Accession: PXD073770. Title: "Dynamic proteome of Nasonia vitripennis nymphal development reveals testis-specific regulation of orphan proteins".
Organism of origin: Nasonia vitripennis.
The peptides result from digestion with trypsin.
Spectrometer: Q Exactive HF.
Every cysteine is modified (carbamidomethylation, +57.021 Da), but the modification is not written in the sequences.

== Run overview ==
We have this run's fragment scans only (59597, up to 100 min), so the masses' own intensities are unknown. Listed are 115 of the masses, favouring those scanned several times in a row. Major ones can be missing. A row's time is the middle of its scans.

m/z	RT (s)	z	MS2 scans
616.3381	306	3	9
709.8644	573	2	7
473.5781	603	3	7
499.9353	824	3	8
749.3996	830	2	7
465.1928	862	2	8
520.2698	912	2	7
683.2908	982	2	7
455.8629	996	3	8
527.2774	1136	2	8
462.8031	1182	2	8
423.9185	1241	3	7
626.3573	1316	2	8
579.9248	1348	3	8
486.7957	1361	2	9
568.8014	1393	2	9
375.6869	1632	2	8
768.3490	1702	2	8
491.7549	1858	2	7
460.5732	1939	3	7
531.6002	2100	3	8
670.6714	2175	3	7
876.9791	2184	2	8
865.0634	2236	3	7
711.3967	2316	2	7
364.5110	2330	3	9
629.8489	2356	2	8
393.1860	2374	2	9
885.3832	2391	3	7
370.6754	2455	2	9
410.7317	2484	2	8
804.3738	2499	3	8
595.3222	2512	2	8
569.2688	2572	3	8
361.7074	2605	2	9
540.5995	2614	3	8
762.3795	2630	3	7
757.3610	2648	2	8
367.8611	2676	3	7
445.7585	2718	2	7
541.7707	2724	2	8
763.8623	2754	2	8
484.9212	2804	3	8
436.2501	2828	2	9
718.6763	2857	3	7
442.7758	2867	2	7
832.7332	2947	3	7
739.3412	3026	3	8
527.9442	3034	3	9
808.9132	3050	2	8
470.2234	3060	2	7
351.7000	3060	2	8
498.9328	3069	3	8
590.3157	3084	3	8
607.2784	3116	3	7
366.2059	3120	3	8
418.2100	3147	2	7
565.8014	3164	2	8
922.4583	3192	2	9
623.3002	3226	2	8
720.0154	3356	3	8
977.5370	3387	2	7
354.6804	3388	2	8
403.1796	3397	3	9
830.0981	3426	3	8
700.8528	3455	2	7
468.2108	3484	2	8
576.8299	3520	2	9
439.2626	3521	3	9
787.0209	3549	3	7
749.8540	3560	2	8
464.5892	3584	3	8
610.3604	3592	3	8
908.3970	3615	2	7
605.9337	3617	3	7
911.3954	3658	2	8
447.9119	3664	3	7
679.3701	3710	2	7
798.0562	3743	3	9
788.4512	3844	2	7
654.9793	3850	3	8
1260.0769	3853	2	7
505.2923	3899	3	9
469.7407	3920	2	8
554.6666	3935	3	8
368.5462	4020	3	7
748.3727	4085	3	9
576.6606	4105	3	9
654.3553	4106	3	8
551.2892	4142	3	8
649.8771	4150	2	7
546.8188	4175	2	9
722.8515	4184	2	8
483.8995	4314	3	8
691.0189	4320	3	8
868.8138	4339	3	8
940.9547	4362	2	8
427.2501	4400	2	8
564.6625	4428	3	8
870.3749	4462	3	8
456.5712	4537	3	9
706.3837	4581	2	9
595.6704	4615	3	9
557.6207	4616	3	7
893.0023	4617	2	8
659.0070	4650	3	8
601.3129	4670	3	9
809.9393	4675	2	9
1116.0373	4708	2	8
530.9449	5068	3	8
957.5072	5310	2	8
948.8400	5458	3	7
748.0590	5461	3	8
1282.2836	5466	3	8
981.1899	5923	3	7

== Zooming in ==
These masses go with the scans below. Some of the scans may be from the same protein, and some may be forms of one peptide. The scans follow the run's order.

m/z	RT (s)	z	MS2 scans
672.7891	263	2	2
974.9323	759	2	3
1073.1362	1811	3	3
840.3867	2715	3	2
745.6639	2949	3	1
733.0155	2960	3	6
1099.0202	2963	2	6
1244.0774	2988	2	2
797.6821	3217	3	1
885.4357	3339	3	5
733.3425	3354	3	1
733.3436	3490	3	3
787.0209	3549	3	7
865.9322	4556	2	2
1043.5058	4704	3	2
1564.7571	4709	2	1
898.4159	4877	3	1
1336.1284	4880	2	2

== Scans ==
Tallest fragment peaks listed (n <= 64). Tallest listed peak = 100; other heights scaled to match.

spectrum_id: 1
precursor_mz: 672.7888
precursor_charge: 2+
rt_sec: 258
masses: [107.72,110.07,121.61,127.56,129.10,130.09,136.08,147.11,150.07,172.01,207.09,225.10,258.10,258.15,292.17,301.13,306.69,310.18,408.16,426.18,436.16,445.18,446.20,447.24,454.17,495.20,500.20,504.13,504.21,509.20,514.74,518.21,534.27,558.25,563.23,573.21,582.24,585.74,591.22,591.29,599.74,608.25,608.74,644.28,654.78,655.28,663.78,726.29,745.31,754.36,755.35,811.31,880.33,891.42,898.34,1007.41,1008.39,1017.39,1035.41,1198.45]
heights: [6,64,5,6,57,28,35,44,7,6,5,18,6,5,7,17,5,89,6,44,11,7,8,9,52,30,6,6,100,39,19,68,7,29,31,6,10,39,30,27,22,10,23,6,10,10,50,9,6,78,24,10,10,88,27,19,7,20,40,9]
Candidates, best first: {"GGDSHHYGSHYK": "99%"}
Peak assignments: 110.07 imm. H, 129.10 y1-18, 130.09 y1-17, 136.08 imm. Y, 147.11 y1, 207.09 internal SH-18, 225.10 internal SH, 292.17 y2-18, 301.13 internal HY, 310.18 y2, 426.18 a5, 436.16 b5-18, 445.18 internal HYGS, 446.20 y7^2, 447.24 y3, 454.17 b5, 509.20 b10-18^2, 514.74 y8^2, 518.21 b10^2, 534.27 y4, 558.25 y9^2, 563.23 a6, 573.21 b6-18, 591.22 b6, 591.29 y5, 599.74 b11^2, 644.28 y11^2, 663.78 precursor-18^2, 754.36 y6, 811.31 b8, 880.33 b9-18, 891.42 y7, 898.34 b9, 1007.41 a10, 1017.39 b10-18, 1035.41 b10, 1198.45 b11

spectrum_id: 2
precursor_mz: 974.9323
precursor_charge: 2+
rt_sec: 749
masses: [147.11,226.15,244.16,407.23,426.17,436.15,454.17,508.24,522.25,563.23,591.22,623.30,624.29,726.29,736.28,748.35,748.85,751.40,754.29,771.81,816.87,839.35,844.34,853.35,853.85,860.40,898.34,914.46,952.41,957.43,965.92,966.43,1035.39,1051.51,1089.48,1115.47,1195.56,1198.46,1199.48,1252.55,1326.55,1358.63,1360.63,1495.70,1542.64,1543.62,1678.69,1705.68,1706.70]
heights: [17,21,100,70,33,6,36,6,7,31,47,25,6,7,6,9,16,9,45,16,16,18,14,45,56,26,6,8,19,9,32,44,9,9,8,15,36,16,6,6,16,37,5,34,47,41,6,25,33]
Relative to scan 1, this peptide measures about 604.29 Da heavier. Shared peaks include that scan's b5, b6, b9, b10, b11 and y1. Shifted by that mass: scan 1's y2 to 914.46 (y7 here), y3 to 1051.51 (y8 here), y5 to 1195.56 (y10 here), y6 to 1358.63 (y11 here), y7 to 1495.70 (y12 here).
Candidates, best first: {"GGDSHHYGSHYKTDYPK": "99%"}
Peak assignments: 147.11 y1, 226.15 y2-18, 244.16 y2, 407.23 y3, 426.17 a5, 436.15 b5-18, 454.17 b5, 508.24 internal YKTD, 522.25 y4, 563.23 a6, 591.22 b6, 623.30 y5, 736.28 b7-18, 748.35 y12^2, 748.85 y12^2 M+1, 751.40 y6, 754.29 b7, 771.81 b14^2, 816.87 y13^2, 844.34 b15-18^2, 853.35 b15^2, 853.85 b15^2 M+1, 860.40 y14^2, 898.34 b9, 914.46 y7, 965.92 precursor-18^2, 966.43 precursor-17^2, 1035.39 b10, 1051.51 y8, 1195.56 y10, 1198.46 b11, 1326.55 b12, 1358.63 y11, 1495.70 y12, 1542.64 b14, 1705.68 b15, 1706.70 b15 M+1

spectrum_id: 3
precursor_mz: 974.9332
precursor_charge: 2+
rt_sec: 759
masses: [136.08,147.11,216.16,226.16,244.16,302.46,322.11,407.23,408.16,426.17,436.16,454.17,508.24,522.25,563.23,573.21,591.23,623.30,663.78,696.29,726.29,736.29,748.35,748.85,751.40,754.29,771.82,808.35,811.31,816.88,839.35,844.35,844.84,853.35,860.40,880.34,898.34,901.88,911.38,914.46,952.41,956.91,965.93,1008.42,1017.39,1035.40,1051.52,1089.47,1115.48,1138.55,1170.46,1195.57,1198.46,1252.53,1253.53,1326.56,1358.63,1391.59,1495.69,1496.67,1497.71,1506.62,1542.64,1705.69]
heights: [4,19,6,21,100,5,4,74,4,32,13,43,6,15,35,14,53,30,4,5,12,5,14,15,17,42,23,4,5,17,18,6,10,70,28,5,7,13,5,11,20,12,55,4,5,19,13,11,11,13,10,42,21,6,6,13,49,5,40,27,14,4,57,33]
The same precursor as scan 2 and at about the same time. Recurring here: scan 2's y7, y8, y10, y11, y12, y12^2, y13^2 and y14^2.
Candidates, best first: {"GGDSHHYGSHYKTDYPK": "99%"}
Peak assignments: 136.08 imm. Y, 147.11 y1, 226.16 y2-18, 244.16 y2, 407.23 y3, 426.17 a5, 436.16 b5-18, 454.17 b5, 508.24 internal YKTD, 522.25 y4, 563.23 a6, 573.21 b6-18, 591.23 b6, 623.30 y5, 663.78 b12^2, 726.29 a7, 736.29 b7-18, 748.35 y12^2, 748.85 y12^2 M+1, 751.40 y6, 754.29 b7, 771.82 b14^2, 811.31 b8, 816.88 y13^2, 844.35 b15-18^2, 844.84 b15-17^2, 853.35 b15^2, 860.40 y14^2, 880.34 b9-18, 898.34 b9, 901.88 b16^2, 914.46 y7, 965.93 precursor-18^2, 1017.39 b10-18, 1035.40 b10, 1051.52 y8, 1138.55 y9, 1170.46 a11, 1195.57 y10, 1198.46 b11, 1326.56 b12, 1358.63 y11, 1495.69 y12, 1542.64 b14, 1705.69 b15

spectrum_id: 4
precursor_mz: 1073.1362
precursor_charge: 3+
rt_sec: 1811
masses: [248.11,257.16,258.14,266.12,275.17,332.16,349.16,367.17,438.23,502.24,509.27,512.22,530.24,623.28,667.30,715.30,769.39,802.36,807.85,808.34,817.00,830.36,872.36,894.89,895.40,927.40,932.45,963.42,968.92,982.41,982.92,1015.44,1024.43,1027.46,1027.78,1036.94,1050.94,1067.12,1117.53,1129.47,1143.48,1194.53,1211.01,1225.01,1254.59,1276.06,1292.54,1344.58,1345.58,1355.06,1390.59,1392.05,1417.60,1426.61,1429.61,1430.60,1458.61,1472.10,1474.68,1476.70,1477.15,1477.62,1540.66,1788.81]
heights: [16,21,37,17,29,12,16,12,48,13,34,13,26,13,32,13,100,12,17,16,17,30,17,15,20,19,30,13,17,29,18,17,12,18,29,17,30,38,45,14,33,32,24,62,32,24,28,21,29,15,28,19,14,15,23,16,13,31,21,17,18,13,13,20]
Candidates, best first: {"HGATYHYGQGGYHGQEGYHGQYPYAYQK": "99%"}
Peak assignments: 248.11 b3-18, 257.16 y2-18, 258.14 y2-17, 266.12 b3, 275.17 y2, 332.16 internal PYA, 349.16 b4-18, 367.17 b4, 438.23 y3, 502.24 a5, 509.27 y4, 512.22 b5-18, 530.24 b5, 623.28 internal PYAYQ, 667.30 b6, 715.30 b13^2, 769.39 y6, 802.36 y13^2, 807.85 b15^2, 830.36 b7, 872.36 b16^2, 894.89 y15^2, 895.40 y15^2 M+1, 932.45 y7, 963.42 y16^2, 982.41 b18^2, 1015.44 b9, 1050.94 b19^2, 1067.12 precursor-18^3, 1117.53 y9, 1129.47 b11, 1143.48 b21^2, 1194.53 y21^2, 1225.01 b22^2, 1254.59 y10, 1276.06 y22^2, 1292.54 b12, 1344.58 y23^2, 1355.06 b24^2, 1390.59 b25^2, 1417.60 y24-17^2, 1429.61 b13, 1472.10 b26^2, 1474.68 y12, 1540.66 y27^2, 1788.81 y15

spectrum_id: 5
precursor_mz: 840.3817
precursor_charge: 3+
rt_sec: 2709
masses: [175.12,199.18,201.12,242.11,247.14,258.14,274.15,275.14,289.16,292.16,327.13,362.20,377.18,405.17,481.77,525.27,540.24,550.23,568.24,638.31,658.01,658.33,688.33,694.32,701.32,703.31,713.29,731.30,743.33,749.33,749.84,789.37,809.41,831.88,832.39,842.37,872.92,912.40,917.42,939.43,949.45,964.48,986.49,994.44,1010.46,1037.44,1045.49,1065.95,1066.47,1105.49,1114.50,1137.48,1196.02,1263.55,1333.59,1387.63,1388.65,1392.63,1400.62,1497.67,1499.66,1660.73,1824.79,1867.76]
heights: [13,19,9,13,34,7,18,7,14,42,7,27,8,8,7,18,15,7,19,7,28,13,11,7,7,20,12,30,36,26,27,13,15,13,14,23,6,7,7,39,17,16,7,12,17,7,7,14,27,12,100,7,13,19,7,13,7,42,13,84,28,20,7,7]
Candidates, best first: {"KYPGSYYYPHW(+31.99)QQTYYSQK": "90%"}
Peak assignments: 242.11 internal PGS, 258.14 y2-17, 274.15 b2-18, 275.14 b2-17, 292.16 b2, 327.13 internal YY, 362.20 y3, 405.17 internal YPGS, 525.27 y4, 568.24 internal PGSYY, 688.33 y5, 731.30 internal PGSYYY, 743.33 y17^3, 749.33 y11^2, 749.84 y11^2 M+1, 789.37 y6, 842.37 b7-17, 912.40 y13^2, 1037.44 y15^2, 1045.49 y8, 1065.95 y16^2, 1105.49 y17-18^2, 1114.50 y17^2, 1196.02 y18^2, 1263.55 y9, 1400.62 y10, 1497.67 y11, 1660.73 y12

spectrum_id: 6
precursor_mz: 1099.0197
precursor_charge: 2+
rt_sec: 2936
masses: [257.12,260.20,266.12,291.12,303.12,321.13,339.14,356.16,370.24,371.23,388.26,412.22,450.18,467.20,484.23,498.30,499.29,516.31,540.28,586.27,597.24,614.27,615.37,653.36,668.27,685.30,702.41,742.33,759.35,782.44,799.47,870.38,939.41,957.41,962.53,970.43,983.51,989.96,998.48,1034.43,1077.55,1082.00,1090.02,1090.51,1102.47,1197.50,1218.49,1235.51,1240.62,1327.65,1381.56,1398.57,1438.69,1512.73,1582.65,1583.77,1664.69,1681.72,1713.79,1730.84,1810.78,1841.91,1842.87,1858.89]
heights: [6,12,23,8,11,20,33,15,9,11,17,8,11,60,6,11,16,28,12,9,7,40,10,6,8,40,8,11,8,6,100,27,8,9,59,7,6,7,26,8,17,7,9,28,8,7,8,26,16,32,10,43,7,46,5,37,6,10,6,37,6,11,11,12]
Candidates, best first: {"NSHQFAGQSYDYPSVQQLK": "99%"}
Peak assignments: 257.12 internal QQ, 260.20 y2, 266.12 internal HQ, 321.13 b3-18, 339.14 b3, 370.24 y3-18, 371.23 y3-17, 388.26 y3, 412.22 internal PSVQ, 450.18 b4-17, 467.20 b4, 484.23 internal HQFA, 498.30 y4-18, 499.29 y4-17, 516.31 y4, 540.28 internal PSVQQ, 586.27 a5, 597.24 b5-17, 614.27 b5, 653.36 internal PSVQQL, 668.27 b6-17, 685.30 b6, 702.41 y6, 742.33 b7, 782.44 y7-17, 799.47 y7, 870.38 b8, 939.41 b9-18, 957.41 b9, 962.53 y8, 989.96 y17-17^2, 998.48 y17^2, 1077.55 y9, 1090.02 precursor-18^2, 1090.51 precursor-17^2, 1102.47 b10-18, 1218.49 b11-17, 1235.51 b11, 1240.62 y10, 1327.65 y11, 1398.57 b12, 1438.69 y12-17, 1512.73 y13, 1582.65 b14, 1583.77 y14, 1664.69 b15-17, 1681.72 b15, 1730.84 y15, 1858.89 y16

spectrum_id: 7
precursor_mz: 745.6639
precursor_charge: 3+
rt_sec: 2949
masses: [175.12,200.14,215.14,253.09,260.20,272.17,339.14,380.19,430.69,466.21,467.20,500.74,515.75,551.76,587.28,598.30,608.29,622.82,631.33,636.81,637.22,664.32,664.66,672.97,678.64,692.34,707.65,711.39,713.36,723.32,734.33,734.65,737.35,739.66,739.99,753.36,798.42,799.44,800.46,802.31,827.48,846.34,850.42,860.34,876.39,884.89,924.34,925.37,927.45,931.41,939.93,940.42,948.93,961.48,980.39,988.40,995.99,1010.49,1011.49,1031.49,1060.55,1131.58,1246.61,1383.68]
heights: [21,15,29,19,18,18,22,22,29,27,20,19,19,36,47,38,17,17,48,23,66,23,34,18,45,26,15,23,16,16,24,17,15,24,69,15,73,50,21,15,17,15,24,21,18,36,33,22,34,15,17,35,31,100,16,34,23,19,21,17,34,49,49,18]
Candidates, best first: not identified

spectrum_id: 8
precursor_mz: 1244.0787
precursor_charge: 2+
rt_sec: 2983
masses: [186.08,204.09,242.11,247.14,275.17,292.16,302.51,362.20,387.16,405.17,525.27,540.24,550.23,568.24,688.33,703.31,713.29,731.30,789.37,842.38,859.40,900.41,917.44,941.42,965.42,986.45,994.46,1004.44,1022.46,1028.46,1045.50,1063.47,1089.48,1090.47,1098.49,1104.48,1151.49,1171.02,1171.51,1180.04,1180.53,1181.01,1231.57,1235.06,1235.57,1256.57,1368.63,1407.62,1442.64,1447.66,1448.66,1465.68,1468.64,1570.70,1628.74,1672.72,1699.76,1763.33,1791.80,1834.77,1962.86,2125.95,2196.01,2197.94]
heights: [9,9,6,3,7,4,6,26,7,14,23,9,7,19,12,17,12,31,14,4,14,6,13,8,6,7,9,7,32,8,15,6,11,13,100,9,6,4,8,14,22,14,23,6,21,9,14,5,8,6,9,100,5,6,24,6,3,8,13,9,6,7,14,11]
Against scan 5, this peptide measures about 31.98 Da lighter. Shared peaks include that scan's b2, y3, y4, y5, y6 and y8. Shifted by that mass, divided by the ion's charge: that scan's y9 to 1231.57, y10 to 1368.63, y11 to 1465.68, y12 to 1628.74, y17^2 to 1098.49.
Candidates, best first: {"KYPGSYYYPHWQQTYYSQK": "99%"}
Peak assignments: 242.11 internal PGS, 275.17 y2, 292.16 b2, 362.20 y3, 405.17 internal YPGS, 525.27 y4, 568.24 internal PGSYY, 688.33 y5, 731.30 internal PGSYYY, 789.37 y6, 842.38 b7-17, 859.40 b7, 900.41 b14^2, 917.44 y7, 1004.44 b8-18, 1022.46 b8, 1028.46 y8-17, 1045.50 y8, 1063.47 b16^2, 1089.48 y17-18^2, 1098.49 y17^2, 1171.02 b18^2, 1171.51 y18-17^2, 1180.04 y18^2, 1231.57 y9, 1235.06 precursor-18^2, 1235.57 precursor-17^2, 1256.57 b10, 1368.63 y10, 1442.64 b11, 1447.66 y11-18, 1448.66 y11-17, 1465.68 y11, 1570.70 b12, 1628.74 y12, 1791.80 y13, 1962.86 b15, 2125.95 b16, 2196.01 y17

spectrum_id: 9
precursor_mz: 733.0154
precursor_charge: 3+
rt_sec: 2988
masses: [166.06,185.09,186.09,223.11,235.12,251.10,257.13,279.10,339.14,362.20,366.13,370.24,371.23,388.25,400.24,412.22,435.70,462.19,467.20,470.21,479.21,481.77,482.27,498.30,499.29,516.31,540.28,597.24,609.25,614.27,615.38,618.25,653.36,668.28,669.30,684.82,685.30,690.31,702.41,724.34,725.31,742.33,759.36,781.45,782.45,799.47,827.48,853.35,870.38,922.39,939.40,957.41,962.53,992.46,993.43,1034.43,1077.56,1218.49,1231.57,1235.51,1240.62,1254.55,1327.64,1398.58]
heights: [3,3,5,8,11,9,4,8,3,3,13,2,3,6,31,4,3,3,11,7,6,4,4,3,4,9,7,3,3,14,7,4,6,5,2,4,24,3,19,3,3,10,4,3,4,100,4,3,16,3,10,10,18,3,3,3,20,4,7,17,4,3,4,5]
The same neutral mass as scan 6, in a different charge state. Shared peaks include scan 6's y3, y4, y6, y7, y8, y9, y10 and y11.
Candidates, best first: {"NSHQFAGQSYDYPSVQQLK": "99%"}
Peak assignments: 185.09 internal PS, 186.09 internal GQ, 223.11 internal SY-28, 251.10 internal SY, 257.13 internal QQ, 279.10 internal YD, 339.14 b3, 366.13 internal SYD, 370.24 y3-18, 371.23 y3-17, 388.25 y3, 400.24 y7^2, 412.22 internal PSVQ, 435.70 b8^2, 467.20 b4, 470.21 b9-18^2, 479.21 b9^2, 481.77 y8^2, 482.27 y8^2 M+1, 498.30 y4-18, 499.29 y4-17, 516.31 y4, 540.28 internal PSVQQ, 597.24 b5-17, 609.25 b11-18^2, 614.27 b5, 615.38 y5, 618.25 b11^2, 653.36 internal PSVQQL, 668.28 b6-17, 685.30 b6, 702.41 y6, 742.33 b7, 781.45 y7-18, 799.47 y7, 853.35 b8-17, 870.38 b8, 939.40 b9-18, 957.41 b9, 962.53 y8, 1077.56 y9, 1218.49 b11-17, 1235.51 b11, 1240.62 y10, 1327.64 y11, 1398.58 b12

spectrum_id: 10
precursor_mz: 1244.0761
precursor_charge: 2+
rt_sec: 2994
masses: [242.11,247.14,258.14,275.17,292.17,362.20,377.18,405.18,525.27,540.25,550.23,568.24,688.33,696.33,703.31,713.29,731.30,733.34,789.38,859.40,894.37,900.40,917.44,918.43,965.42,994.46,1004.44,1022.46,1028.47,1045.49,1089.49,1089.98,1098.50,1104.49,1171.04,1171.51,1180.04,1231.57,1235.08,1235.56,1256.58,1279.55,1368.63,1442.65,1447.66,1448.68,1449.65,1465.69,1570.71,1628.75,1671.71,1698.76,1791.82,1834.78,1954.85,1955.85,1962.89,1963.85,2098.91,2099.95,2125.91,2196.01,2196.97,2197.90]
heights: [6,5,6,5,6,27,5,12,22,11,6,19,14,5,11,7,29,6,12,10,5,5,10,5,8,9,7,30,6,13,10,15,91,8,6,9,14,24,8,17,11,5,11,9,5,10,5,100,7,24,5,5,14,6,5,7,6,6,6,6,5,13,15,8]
The same precursor as scan 8 and at about the same time. Recurring here: scan 8's y9, y10, y11, y12, y13, y17, y17^2 and y18^2.
Candidates, best first: {"KYPGSYYYPHWQQTYYSQK": "99%"}
Peak assignments: 242.11 internal PGS, 258.14 y2-17, 275.17 y2, 292.17 b2, 362.20 y3, 405.18 internal YPGS, 525.27 y4, 568.24 internal PGSYY, 688.33 y5, 696.33 b6, 731.30 internal PGSYYY, 733.34 y11^2, 789.38 y6, 859.40 b7, 900.40 b14^2, 917.44 y7, 994.46 a8, 1004.44 b8-18, 1022.46 b8, 1028.47 y8-17, 1045.49 y8, 1089.49 y17-18^2, 1089.98 y17-17^2, 1098.50 y17^2, 1171.04 b18^2, 1171.51 y18-17^2, 1180.04 y18^2, 1231.57 y9, 1235.08 precursor-18^2, 1235.56 precursor-17^2, 1256.58 b10, 1368.63 y10, 1442.65 b11, 1447.66 y11-18, 1448.68 y11-17, 1465.69 y11, 1570.71 b12, 1628.75 y12, 1698.76 b13, 1791.82 y13, 1954.85 y14, 1955.85 y14 M+1, 1962.89 b15, 2098.91 y16, 2125.91 b16, 2196.01 y17

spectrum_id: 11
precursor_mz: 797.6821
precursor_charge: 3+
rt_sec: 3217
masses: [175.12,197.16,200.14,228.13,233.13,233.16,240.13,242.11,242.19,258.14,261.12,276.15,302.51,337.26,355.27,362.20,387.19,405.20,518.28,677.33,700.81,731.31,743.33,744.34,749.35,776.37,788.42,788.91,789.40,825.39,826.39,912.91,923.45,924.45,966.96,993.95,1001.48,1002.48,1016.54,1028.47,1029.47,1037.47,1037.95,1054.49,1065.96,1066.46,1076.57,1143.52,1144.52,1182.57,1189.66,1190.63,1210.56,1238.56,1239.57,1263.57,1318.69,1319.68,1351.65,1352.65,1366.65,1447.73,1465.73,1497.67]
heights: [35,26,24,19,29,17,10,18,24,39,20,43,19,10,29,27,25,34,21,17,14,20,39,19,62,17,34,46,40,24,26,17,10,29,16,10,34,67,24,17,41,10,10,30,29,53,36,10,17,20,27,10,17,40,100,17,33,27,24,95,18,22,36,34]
Candidates, best first: {"YPGSYYYPHW(+31.99)QQTYYSQK": "40%"}
Peak assignments: 233.13 a2, 258.14 y2-17, 261.12 b2, 362.20 y3, 700.81 y10^2, 731.31 b6, 743.33 y17^3, 749.35 y11^2, 993.95 y14^2, 1028.47 y8-17, 1037.47 y15^2, 1065.96 y16^2, 1066.46 y16^2 M+1, 1263.57 y9, 1497.67 y11

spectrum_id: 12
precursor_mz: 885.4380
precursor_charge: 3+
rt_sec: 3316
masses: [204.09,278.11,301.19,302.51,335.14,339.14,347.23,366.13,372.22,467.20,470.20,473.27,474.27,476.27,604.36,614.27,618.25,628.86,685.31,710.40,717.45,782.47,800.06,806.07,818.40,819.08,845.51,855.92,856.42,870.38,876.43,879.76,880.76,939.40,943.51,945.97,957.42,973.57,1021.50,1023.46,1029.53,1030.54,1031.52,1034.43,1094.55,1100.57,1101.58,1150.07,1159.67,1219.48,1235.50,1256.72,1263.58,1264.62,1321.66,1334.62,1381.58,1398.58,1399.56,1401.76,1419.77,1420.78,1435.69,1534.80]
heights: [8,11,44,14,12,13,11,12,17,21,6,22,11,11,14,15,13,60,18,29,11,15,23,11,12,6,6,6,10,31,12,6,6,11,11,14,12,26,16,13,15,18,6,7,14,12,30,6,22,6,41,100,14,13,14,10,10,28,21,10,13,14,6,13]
Compared with scan 6, the neutral mass is about 457.27 Da heavier. Recurring here: scan 6's b3, b4, b5, b6, b8, b9, b11 and b12. Shifted by that mass: scan 6's y3 to 845.51 (y7 here), y4 to 973.57 (y8 here), y6 to 1159.67 (y10 here), y7 to 1256.72 (y11 here), y8 to 1419.77 (y12 here).
Candidates, best first: {"NSHQFAGQSYDYPSVQQLKESIK": "90%"}
Peak assignments: 339.14 b3, 347.23 y3, 366.13 internal SYD, 467.20 b4, 470.20 b9-18^2, 476.27 y4, 604.36 y5, 614.27 b5, 618.25 b11^2, 628.86 y11^2, 685.31 b6, 710.40 y12^2, 717.45 y6, 845.51 y7, 870.38 b8, 879.76 precursor-17^3, 939.40 b9-18, 957.42 b9, 973.57 y8, 1094.55 y19^2, 1150.07 y20-17^2, 1159.67 y10, 1235.50 b11, 1256.72 y11, 1398.58 b12, 1401.76 y12-18, 1419.77 y12, 1420.78 y12 M+1, 1534.80 y13

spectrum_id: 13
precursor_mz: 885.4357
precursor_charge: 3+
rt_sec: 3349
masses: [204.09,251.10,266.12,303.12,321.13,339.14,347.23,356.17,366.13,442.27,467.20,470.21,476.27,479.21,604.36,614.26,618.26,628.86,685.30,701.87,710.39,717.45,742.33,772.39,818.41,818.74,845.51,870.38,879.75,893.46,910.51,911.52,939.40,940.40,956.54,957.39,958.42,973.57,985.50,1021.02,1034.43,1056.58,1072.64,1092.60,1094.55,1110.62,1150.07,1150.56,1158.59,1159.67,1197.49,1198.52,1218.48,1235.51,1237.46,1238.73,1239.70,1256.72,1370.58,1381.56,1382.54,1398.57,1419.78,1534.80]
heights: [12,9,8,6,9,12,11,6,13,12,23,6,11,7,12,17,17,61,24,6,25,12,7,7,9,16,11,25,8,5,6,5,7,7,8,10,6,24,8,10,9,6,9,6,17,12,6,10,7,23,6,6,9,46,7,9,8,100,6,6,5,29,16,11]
Same precursor as scan 12. Shared peaks include scan 12's y8, y10, y11, y11^2, y12, y12^2, y13 and y19^2.
Candidates, best first: {"NSHQFAGQSYDYPSVQQLKESIK": "99%"}
Peak assignments: 251.10 internal SY, 266.12 internal HQ, 321.13 b3-18, 339.14 b3, 347.23 y3, 366.13 internal SYD, 467.20 b4, 470.21 b9-18^2, 476.27 y4, 479.21 b9^2, 604.36 y5, 614.26 b5, 618.26 b11^2, 628.86 y11^2, 685.30 b6, 710.39 y12^2, 717.45 y6, 742.33 b7, 818.41 y21^3, 818.74 y21^3 M+1, 845.51 y7, 870.38 b8, 879.75 precursor-17^3, 939.40 b9-18, 940.40 b9-18 M+1, 956.54 y8-17, 973.57 y8, 985.50 y17^2, 1021.02 y18^2, 1072.64 y9, 1094.55 y19^2, 1150.07 y20-17^2, 1158.59 y20^2, 1159.67 y10, 1218.48 b11-17, 1235.51 b11, 1239.70 y11-17, 1256.72 y11, 1381.56 b12-17, 1398.57 b12, 1419.78 y12, 1534.80 y13

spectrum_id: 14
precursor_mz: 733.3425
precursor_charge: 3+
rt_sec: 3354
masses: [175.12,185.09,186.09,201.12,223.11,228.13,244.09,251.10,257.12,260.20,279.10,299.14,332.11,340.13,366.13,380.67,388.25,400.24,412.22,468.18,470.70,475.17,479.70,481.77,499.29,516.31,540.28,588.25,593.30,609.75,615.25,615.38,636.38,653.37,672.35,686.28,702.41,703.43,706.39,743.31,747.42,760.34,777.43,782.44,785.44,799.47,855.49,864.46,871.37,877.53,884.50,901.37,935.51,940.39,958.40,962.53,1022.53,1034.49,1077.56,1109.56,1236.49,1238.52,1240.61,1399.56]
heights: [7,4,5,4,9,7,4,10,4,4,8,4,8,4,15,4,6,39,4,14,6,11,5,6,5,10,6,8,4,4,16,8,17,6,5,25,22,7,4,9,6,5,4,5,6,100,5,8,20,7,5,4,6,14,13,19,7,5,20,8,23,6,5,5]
Against scan 6, the neutral mass is about 0.98 Da heavier. Recurring here: scan 6's y2, y3, y4, y6, y7, y8, y9 and y10. Moved by the same mass: that scan's b3 to 340.13, b4 to 468.18, b5 to 615.25, b6 to 686.28, b7 to 743.31.
Candidates, best first: {"N(+0.98)SHQFAGQSYDYPSVQQLK": "95%"}
Peak assignments: 185.09 internal PS, 186.09 internal GQ, 223.11 internal SY-28, 228.13 internal VQ, 251.10 internal SY, 257.12 internal QQ, 260.20 y2, 279.10 internal YD, 340.13 b3, 366.13 internal SYD, 388.25 y3, 400.24 y7^2, 412.22 internal PSVQ, 468.18 b4, 470.70 b9-18^2, 479.70 b9^2, 481.77 y8^2, 499.29 y4-17, 516.31 y4, 540.28 internal PSVQQ, 609.75 b11-18^2, 615.25 b5, 615.38 y5, 686.28 b6, 702.41 y6, 743.31 b7, 782.44 y7-17, 799.47 y7, 871.37 b8, 940.39 b9-18, 958.40 b9, 962.53 y8, 1077.56 y9, 1236.49 b11, 1240.61 y10, 1399.56 b12

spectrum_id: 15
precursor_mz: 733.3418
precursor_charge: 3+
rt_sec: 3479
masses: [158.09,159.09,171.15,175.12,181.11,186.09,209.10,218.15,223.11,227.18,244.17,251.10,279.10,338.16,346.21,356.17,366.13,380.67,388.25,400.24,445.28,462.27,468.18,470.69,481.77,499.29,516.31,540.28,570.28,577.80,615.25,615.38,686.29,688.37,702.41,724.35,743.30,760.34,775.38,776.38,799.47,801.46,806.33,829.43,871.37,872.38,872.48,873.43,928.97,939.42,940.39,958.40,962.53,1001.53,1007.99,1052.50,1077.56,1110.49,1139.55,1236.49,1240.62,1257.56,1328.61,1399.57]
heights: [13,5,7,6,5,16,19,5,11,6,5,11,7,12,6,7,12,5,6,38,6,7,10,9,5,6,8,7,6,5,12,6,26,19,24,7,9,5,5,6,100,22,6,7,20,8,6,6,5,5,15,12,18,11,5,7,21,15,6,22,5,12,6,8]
The same precursor as scan 14, but 2 min later. Shared peaks include scan 14's y5, y6, y7, y7^2, y8, y8^2, y9 and y10.
Candidates, best first: {"N(+0.98)SHQFAGQSYDYPSVQQLK": "80%", "NSHQ(+0.98)FAGQSYDYPSVQQLK": "20%"}
Too few site-determining ions to place the modification firmly.
Peak assignments (first sequence): 158.09 internal GQ-28, 186.09 internal GQ, 223.11 internal SY-28, 251.10 internal SY, 279.10 internal YD, 366.13 internal SYD, 388.25 y3, 400.24 y7^2, 468.18 b4, 470.69 b9-18^2, 481.77 y8^2, 499.29 y4-17, 516.31 y4, 540.28 internal PSVQQ, 615.25 b5, 615.38 y5, 686.29 b6, 702.41 y6, 743.30 b7, 799.47 y7, 871.37 b8, 940.39 b9-18, 958.40 b9, 962.53 y8, 1077.56 y9, 1236.49 b11, 1240.62 y10, 1399.57 b12

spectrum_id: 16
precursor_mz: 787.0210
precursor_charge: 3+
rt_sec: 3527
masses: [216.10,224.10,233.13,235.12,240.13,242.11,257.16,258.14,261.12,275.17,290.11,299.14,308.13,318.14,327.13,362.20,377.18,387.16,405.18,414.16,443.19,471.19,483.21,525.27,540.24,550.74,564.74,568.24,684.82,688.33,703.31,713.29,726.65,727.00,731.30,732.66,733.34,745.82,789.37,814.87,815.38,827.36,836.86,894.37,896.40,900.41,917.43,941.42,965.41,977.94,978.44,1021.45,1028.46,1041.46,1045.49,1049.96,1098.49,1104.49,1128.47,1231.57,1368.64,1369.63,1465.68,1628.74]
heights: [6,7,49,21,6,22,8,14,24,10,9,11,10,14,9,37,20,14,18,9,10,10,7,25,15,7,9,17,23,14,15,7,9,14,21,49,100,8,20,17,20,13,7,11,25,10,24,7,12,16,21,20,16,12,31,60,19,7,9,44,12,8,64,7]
Compared with scan 10, this peptide measures about 128.10 Da lighter. The peaks in common include scan 10's y7, y8, y9, y10, y11, y11^2, y12 and y17^2. Moved by the same mass: scan 10's b6 to 568.24 (b5 here), b7 to 731.30 (b6 here), b8 to 894.37 (b7 here), b10 to 1128.47 (b9 here).
Candidates, best first: {"YPGSYYYPHWQQTYYSQK": "99%"}
Peak assignments: 216.10 internal SQ, 224.10 internal PGS-18, 233.13 a2, 235.12 internal PH, 242.11 internal PGS, 257.16 y2-18, 258.14 y2-17, 261.12 b2, 275.17 y2, 299.14 internal YY-28, 318.14 b3, 327.13 internal YY, 362.20 y3, 377.18 a4, 387.16 b4-18, 405.18 b4, 414.16 internal SYY, 471.19 internal GSYY, 525.27 y4, 540.24 a5, 564.74 b9^2, 568.24 b5, 684.82 y10^2, 688.33 y5, 703.31 a6, 713.29 b6-18, 731.30 b6, 732.66 y17^3, 733.34 y11^2, 789.37 y6, 814.87 y12^2, 815.38 y12^2 M+1, 827.36 b13-18^2, 894.37 b7, 896.40 y13^2, 900.41 y7-17, 917.43 y7, 977.94 y14^2, 978.44 y14^2 M+1, 1021.45 y15^2, 1028.46 y8-17, 1041.46 y16-17^2, 1045.49 y8, 1049.96 y16^2, 1098.49 y17^2, 1128.47 b9, 1231.57 y9, 1368.64 y10, 1465.68 y11, 1628.74 y12

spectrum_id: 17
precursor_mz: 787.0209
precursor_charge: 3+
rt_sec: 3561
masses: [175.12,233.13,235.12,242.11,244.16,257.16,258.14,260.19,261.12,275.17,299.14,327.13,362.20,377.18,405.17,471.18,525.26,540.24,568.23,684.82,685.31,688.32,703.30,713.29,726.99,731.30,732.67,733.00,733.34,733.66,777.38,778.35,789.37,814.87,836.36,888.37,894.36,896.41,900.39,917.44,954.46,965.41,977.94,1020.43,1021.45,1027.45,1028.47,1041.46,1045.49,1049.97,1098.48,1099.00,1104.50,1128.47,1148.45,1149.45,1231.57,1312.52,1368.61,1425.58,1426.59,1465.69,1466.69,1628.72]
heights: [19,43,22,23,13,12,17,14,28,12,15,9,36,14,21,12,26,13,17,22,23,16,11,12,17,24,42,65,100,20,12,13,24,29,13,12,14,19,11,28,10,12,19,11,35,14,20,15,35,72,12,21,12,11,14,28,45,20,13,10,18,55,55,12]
The same precursor as scan 16. Recurring here: scan 16's y11^2, y12, y12^2, y13^2, y14^2, y15^2, y16^2 and y17^2.
Candidates, best first: {"YPGSYYYPHWQQTYYSQK": "99%"}
Peak assignments: 233.13 a2, 235.12 internal PH, 242.11 internal PGS, 257.16 y2-18, 258.14 y2-17, 261.12 b2, 275.17 y2, 299.14 internal YY-28, 327.13 internal YY, 362.20 y3, 377.18 a4, 405.17 b4, 471.18 internal GSYY, 525.26 y4, 540.24 a5, 568.23 b5, 684.82 y10^2, 685.31 y10^2 M+1, 688.32 y5, 703.30 a6, 713.29 b6-18, 731.30 b6, 733.34 y11^2, 789.37 y6, 814.87 y12^2, 836.36 b13^2, 894.36 b7, 896.41 y13^2, 900.39 y7-17, 917.44 y7, 977.94 y14^2, 1021.45 y15^2, 1028.47 y8-17, 1041.46 y16-17^2, 1045.49 y8, 1049.97 y16^2, 1098.48 y17^2, 1128.47 b9, 1231.57 y9, 1368.61 y10, 1425.58 b11-17, 1426.59 b11-17 M+1, 1465.69 y11, 1466.69 y11 M+1, 1628.72 y12

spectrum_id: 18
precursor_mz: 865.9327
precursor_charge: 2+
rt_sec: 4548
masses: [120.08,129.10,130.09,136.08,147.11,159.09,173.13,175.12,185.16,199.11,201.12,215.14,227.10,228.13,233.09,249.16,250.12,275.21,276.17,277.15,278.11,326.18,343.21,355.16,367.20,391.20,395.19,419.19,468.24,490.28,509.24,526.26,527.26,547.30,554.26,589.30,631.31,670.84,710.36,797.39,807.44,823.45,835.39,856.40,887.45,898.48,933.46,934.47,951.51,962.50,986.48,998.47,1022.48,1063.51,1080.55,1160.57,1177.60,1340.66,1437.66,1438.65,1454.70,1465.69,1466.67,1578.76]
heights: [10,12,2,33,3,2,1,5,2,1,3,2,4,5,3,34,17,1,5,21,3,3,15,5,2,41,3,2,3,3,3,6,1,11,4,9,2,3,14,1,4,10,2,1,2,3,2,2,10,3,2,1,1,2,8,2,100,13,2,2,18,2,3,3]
Candidates, best first: {"YINYPEQLYGFPAR": "99%"}
Peak assignments: 120.08 imm. F, 136.08 imm. Y, 175.12 y1, 199.11 internal PE-28, 227.10 internal PE, 228.13 internal IN, 249.16 a2, 250.12 internal NY-28, 277.15 b2, 278.11 internal NY, 326.18 y3-17, 343.21 y3, 355.16 internal PEQ, 391.20 b3, 468.24 internal PEQL, 490.28 y4, 526.26 a4, 547.30 y5, 554.26 b4, 589.30 y10^2, 670.84 y11^2, 710.36 y6, 823.45 y7, 934.47 y8-17, 951.51 y8, 1080.55 y9, 1160.57 y10-17, 1177.60 y10, 1340.66 y11, 1437.66 y12-17, 1454.70 y12

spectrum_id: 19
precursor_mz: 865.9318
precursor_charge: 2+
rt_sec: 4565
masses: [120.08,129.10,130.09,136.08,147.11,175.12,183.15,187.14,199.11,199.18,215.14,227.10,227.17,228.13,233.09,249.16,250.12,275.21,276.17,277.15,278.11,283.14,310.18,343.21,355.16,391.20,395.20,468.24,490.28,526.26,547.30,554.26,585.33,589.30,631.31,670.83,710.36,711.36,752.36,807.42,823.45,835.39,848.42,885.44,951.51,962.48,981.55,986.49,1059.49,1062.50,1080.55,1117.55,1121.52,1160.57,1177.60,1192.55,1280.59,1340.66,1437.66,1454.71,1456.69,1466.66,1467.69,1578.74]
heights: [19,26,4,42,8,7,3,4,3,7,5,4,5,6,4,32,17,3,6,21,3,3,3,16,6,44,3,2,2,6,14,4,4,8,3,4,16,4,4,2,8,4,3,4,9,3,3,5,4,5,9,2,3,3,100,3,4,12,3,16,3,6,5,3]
Same precursor as scan 18 and at about the same time. Shared peaks include scan 18's y7, y8, y9, y10, y10^2, y11, y11^2 and y12.
Candidates, best first: {"YINYPEQLYGFPAR": "99%"}
Peak assignments: 120.08 imm. F, 136.08 imm. Y, 175.12 y1, 199.11 internal PE-28, 227.10 internal PE, 228.13 internal IN, 249.16 a2, 250.12 internal NY-28, 277.15 b2, 278.11 internal NY, 343.21 y3, 355.16 internal PEQ, 391.20 b3, 490.28 y4, 526.26 a4, 547.30 y5, 554.26 b4, 589.30 y10^2, 631.31 internal PEQLY, 670.83 y11^2, 710.36 y6, 823.45 y7, 951.51 y8, 1080.55 y9, 1160.57 y10-17, 1177.60 y10, 1340.66 y11, 1454.71 y12, 1467.69 b12-18

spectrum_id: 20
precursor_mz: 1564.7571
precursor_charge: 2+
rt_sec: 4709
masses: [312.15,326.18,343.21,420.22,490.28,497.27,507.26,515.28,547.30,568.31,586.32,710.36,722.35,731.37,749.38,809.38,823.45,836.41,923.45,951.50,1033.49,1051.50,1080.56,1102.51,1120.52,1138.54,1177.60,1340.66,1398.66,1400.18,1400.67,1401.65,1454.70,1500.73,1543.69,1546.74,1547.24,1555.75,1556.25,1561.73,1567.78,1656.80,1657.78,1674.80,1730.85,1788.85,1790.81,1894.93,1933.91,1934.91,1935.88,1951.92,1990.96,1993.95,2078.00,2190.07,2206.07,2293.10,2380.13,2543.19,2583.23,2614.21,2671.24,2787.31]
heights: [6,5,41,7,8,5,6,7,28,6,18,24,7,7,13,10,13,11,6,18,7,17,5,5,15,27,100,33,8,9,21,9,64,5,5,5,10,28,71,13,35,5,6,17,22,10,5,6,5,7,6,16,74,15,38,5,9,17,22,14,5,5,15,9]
Against scan 18, the neutral mass is about 1397.65 Da heavier. The peaks in common include that scan's y5, y6, y7, y8, y9, y10, y11 and y12. Moved by the same mass: that scan's b2 to 1674.80 (b15 here), b3 to 1788.85 (b16 here), b4 to 1951.92 (b17 here).
Candidates, best first: {"ESIKGAYSSQSPYYINYPEQLYGFPAR": "99%"}
Peak assignments: 312.15 b3-18, 326.18 y3-17, 343.21 y3, 420.22 internal KGAY, 490.28 y4, 497.27 b5-18, 515.28 b5, 547.30 y5, 568.31 b6-18, 586.32 b6, 710.36 y6, 731.37 b7-18, 749.38 b7, 823.45 y7, 836.41 b8, 923.45 b9, 951.50 y8, 1033.49 b10-18, 1051.50 b10, 1080.56 y9, 1120.52 b11-18, 1138.54 b11, 1177.60 y10, 1340.66 y11, 1398.66 b13, 1400.18 y24^2, 1400.67 y24^2 M+1, 1454.70 y12, 1543.69 b14-18, 1555.75 precursor-18^2, 1556.25 precursor-17^2, 1561.73 b14, 1567.78 y13, 1656.80 b15-18, 1657.78 b15-17, 1674.80 b15, 1730.85 y14, 1788.85 b16, 1933.91 b17-18, 1934.91 b17-18 M+1, 1951.92 b17, 1990.96 y16, 2078.00 y17, 2206.07 y18, 2293.10 y19, 2380.13 y20, 2543.19 y21, 2614.21 y22, 2671.24 y23

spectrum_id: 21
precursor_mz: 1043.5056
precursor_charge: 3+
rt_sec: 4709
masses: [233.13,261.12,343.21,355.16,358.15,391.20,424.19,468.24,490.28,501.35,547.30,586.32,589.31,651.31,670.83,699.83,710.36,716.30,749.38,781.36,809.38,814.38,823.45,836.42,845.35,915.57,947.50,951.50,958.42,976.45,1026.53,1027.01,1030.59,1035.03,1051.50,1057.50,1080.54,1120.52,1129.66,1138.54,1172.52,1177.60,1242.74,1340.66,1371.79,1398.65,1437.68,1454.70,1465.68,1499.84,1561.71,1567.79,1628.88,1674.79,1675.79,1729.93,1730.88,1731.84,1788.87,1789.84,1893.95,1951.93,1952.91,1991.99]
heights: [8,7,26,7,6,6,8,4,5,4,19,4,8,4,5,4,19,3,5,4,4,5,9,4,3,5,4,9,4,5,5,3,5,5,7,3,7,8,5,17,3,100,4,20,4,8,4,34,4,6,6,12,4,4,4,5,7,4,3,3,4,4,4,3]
The same neutral mass as scan 20, at another charge and at about the same time. The peaks in common include that scan's y6, y7, y8, y9, y10, y11, y12 and y13.
Candidates, best first: {"ESIKGAYSSQSPYYINYPEQLYGFPAR": "99%"}
Peak assignments: 233.13 internal PY-28, 261.12 internal PY, 343.21 y3, 355.16 internal PEQ, 391.20 internal YIN, 424.19 internal PYY, 468.24 internal PEQL, 490.28 y4, 547.30 y5, 586.32 b6, 589.31 y10^2, 651.31 internal PYYIN, 670.83 y11^2, 699.83 b13^2, 710.36 y6, 749.38 b7, 781.36 b14^2, 814.38 internal PYYINY, 823.45 y7, 836.42 b8, 951.50 y8, 976.45 b17^2, 1051.50 b10, 1080.54 y9, 1120.52 b11-18, 1138.54 b11, 1177.60 y10, 1340.66 y11, 1398.65 b13, 1437.68 y12-17, 1454.70 y12, 1561.71 b14, 1567.79 y13, 1674.79 b15, 1675.79 b15 M+1

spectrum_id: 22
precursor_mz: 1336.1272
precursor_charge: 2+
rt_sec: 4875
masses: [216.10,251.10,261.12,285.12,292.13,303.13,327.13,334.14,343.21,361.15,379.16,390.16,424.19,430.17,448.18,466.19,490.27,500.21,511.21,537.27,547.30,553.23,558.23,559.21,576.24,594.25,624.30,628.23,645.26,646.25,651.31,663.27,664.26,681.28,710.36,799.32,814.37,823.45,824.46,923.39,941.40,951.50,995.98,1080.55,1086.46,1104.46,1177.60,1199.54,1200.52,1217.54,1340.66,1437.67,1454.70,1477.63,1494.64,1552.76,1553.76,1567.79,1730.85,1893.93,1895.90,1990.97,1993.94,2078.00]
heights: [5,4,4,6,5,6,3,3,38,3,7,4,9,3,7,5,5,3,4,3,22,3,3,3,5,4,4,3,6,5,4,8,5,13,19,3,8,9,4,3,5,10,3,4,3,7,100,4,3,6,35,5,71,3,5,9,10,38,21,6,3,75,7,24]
Relative to scan 21, the neutral mass is about 457.26 Da lighter. The peaks in common include scan 21's y6, y7, y8, y9, y10, y11, y12 and y13. Shifted by that mass: scan 21's b7 to 292.13 (b3 here), b8 to 379.16 (b4 here), b10 to 594.25 (b6 here), b11 to 681.28 (b7 here), b13 to 941.40 (b9 here).
Candidates, best first: {"GAYSSQSPYYINYPEQLYGFPAR": "99%"}
Peak assignments: 216.10 internal SQ, 251.10 internal YS, 261.12 internal PY, 285.12 internal SSQ-18, 292.13 b3, 303.13 internal SSQ, 343.21 y3, 361.15 b4-18, 379.16 b4, 390.16 internal SSQS, 424.19 internal PYY, 448.18 b5-18, 466.19 b5, 490.27 y4, 511.21 internal SPYY, 537.27 internal PYYI, 547.30 y5, 576.24 b6-18, 594.25 b6, 651.31 internal PYYIN, 663.27 b7-18, 681.28 b7, 710.36 y6, 814.37 internal PYYINY, 823.45 y7, 923.39 b9-18, 941.40 b9, 951.50 y8, 995.98 y16^2, 1080.55 y9, 1086.46 b10-18, 1104.46 b10, 1177.60 y10, 1199.54 b11-18, 1200.52 b11-17, 1217.54 b11, 1340.66 y11, 1437.67 y12-17, 1454.70 y12, 1477.63 b13-17, 1494.64 b13, 1567.79 y13, 1730.85 y14, 1990.97 y16, 2078.00 y17

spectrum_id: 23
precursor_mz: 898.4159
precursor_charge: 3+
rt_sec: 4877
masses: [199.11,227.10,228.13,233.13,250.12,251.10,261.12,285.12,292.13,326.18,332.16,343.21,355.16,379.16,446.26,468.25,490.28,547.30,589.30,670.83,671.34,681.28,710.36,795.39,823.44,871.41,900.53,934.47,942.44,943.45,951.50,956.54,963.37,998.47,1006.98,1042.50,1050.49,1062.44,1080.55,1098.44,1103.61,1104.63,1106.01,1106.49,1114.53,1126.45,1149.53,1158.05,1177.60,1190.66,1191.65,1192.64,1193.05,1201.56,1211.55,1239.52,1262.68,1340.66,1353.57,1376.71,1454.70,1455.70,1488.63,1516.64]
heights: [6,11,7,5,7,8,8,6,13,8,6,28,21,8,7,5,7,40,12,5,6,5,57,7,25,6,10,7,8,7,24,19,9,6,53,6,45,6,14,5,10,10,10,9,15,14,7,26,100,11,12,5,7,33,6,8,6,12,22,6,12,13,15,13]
Candidates, best first: unassigned

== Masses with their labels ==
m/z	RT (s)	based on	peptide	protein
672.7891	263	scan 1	GGDSHHYGSHYK	Uncharacterized protein (A0A7M7G0T6)
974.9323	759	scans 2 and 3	GGDSHHYGSHYKTDYPK	Uncharacterized protein (A0A7M7G0T6)
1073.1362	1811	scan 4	HGATYHYGQGGYHGQEGYHGQYPYAYQK	Uncharacterized protein (A0A7M7G0T6)
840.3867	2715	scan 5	KYPGSYYYPHW(+31.99)QQTYYSQK	Uncharacterized protein (A0A7M7G0T6)
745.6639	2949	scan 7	unknown	-
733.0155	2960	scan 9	NSHQFAGQSYDYPSVQQLK	Uncharacterized protein (A0A7M7G0T6)
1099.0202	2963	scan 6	NSHQFAGQSYDYPSVQQLK	Uncharacterized protein (A0A7M7G0T6)
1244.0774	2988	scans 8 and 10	KYPGSYYYPHWQQTYYSQK	Uncharacterized protein (A0A7M7G0T6)
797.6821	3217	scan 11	YPGSYYYPHW(+31.99)QQTYYSQK (only a guess)	Uncharacterized protein (A0A7M7G0T6), if the peptide is right
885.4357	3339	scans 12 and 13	NSHQFAGQSYDYPSVQQLKESIK	Uncharacterized protein (A0A7M7G0T6)
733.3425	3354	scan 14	N(+0.98)SHQFAGQSYDYPSVQQLK	Uncharacterized protein (A0A7M7G0T6)
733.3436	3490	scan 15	N(+0.98)SHQFAGQSYDYPSVQQLK (site uncertain)	Uncharacterized protein (A0A7M7G0T6)
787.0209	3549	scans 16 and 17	YPGSYYYPHWQQTYYSQK	Uncharacterized protein (A0A7M7G0T6)
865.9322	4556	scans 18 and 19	YINYPEQLYGFPAR	Uncharacterized protein (A0A7M7G0T6)
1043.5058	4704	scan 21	ESIKGAYSSQSPYYINYPEQLYGFPAR	Uncharacterized protein (A0A7M7G0T6)
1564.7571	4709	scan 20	ESIKGAYSSQSPYYINYPEQLYGFPAR	Uncharacterized protein (A0A7M7G0T6)
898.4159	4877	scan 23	unknown	-
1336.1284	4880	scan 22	GAYSSQSPYYINYPEQLYGFPAR	Uncharacterized protein (A0A7M7G0T6)

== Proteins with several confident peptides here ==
- Scans 1, 2, 3, 4, 5, 6, 8, 9, 10, 12, 13, 14, 15, 16, 17, 18, 19, 20, 21 and 22: 10 peptides of Uncharacterized protein (A0A7M7G0T6). These scans cover residues 573-618 and 714-777 of its 877 residues. Scan 11 may belong here too.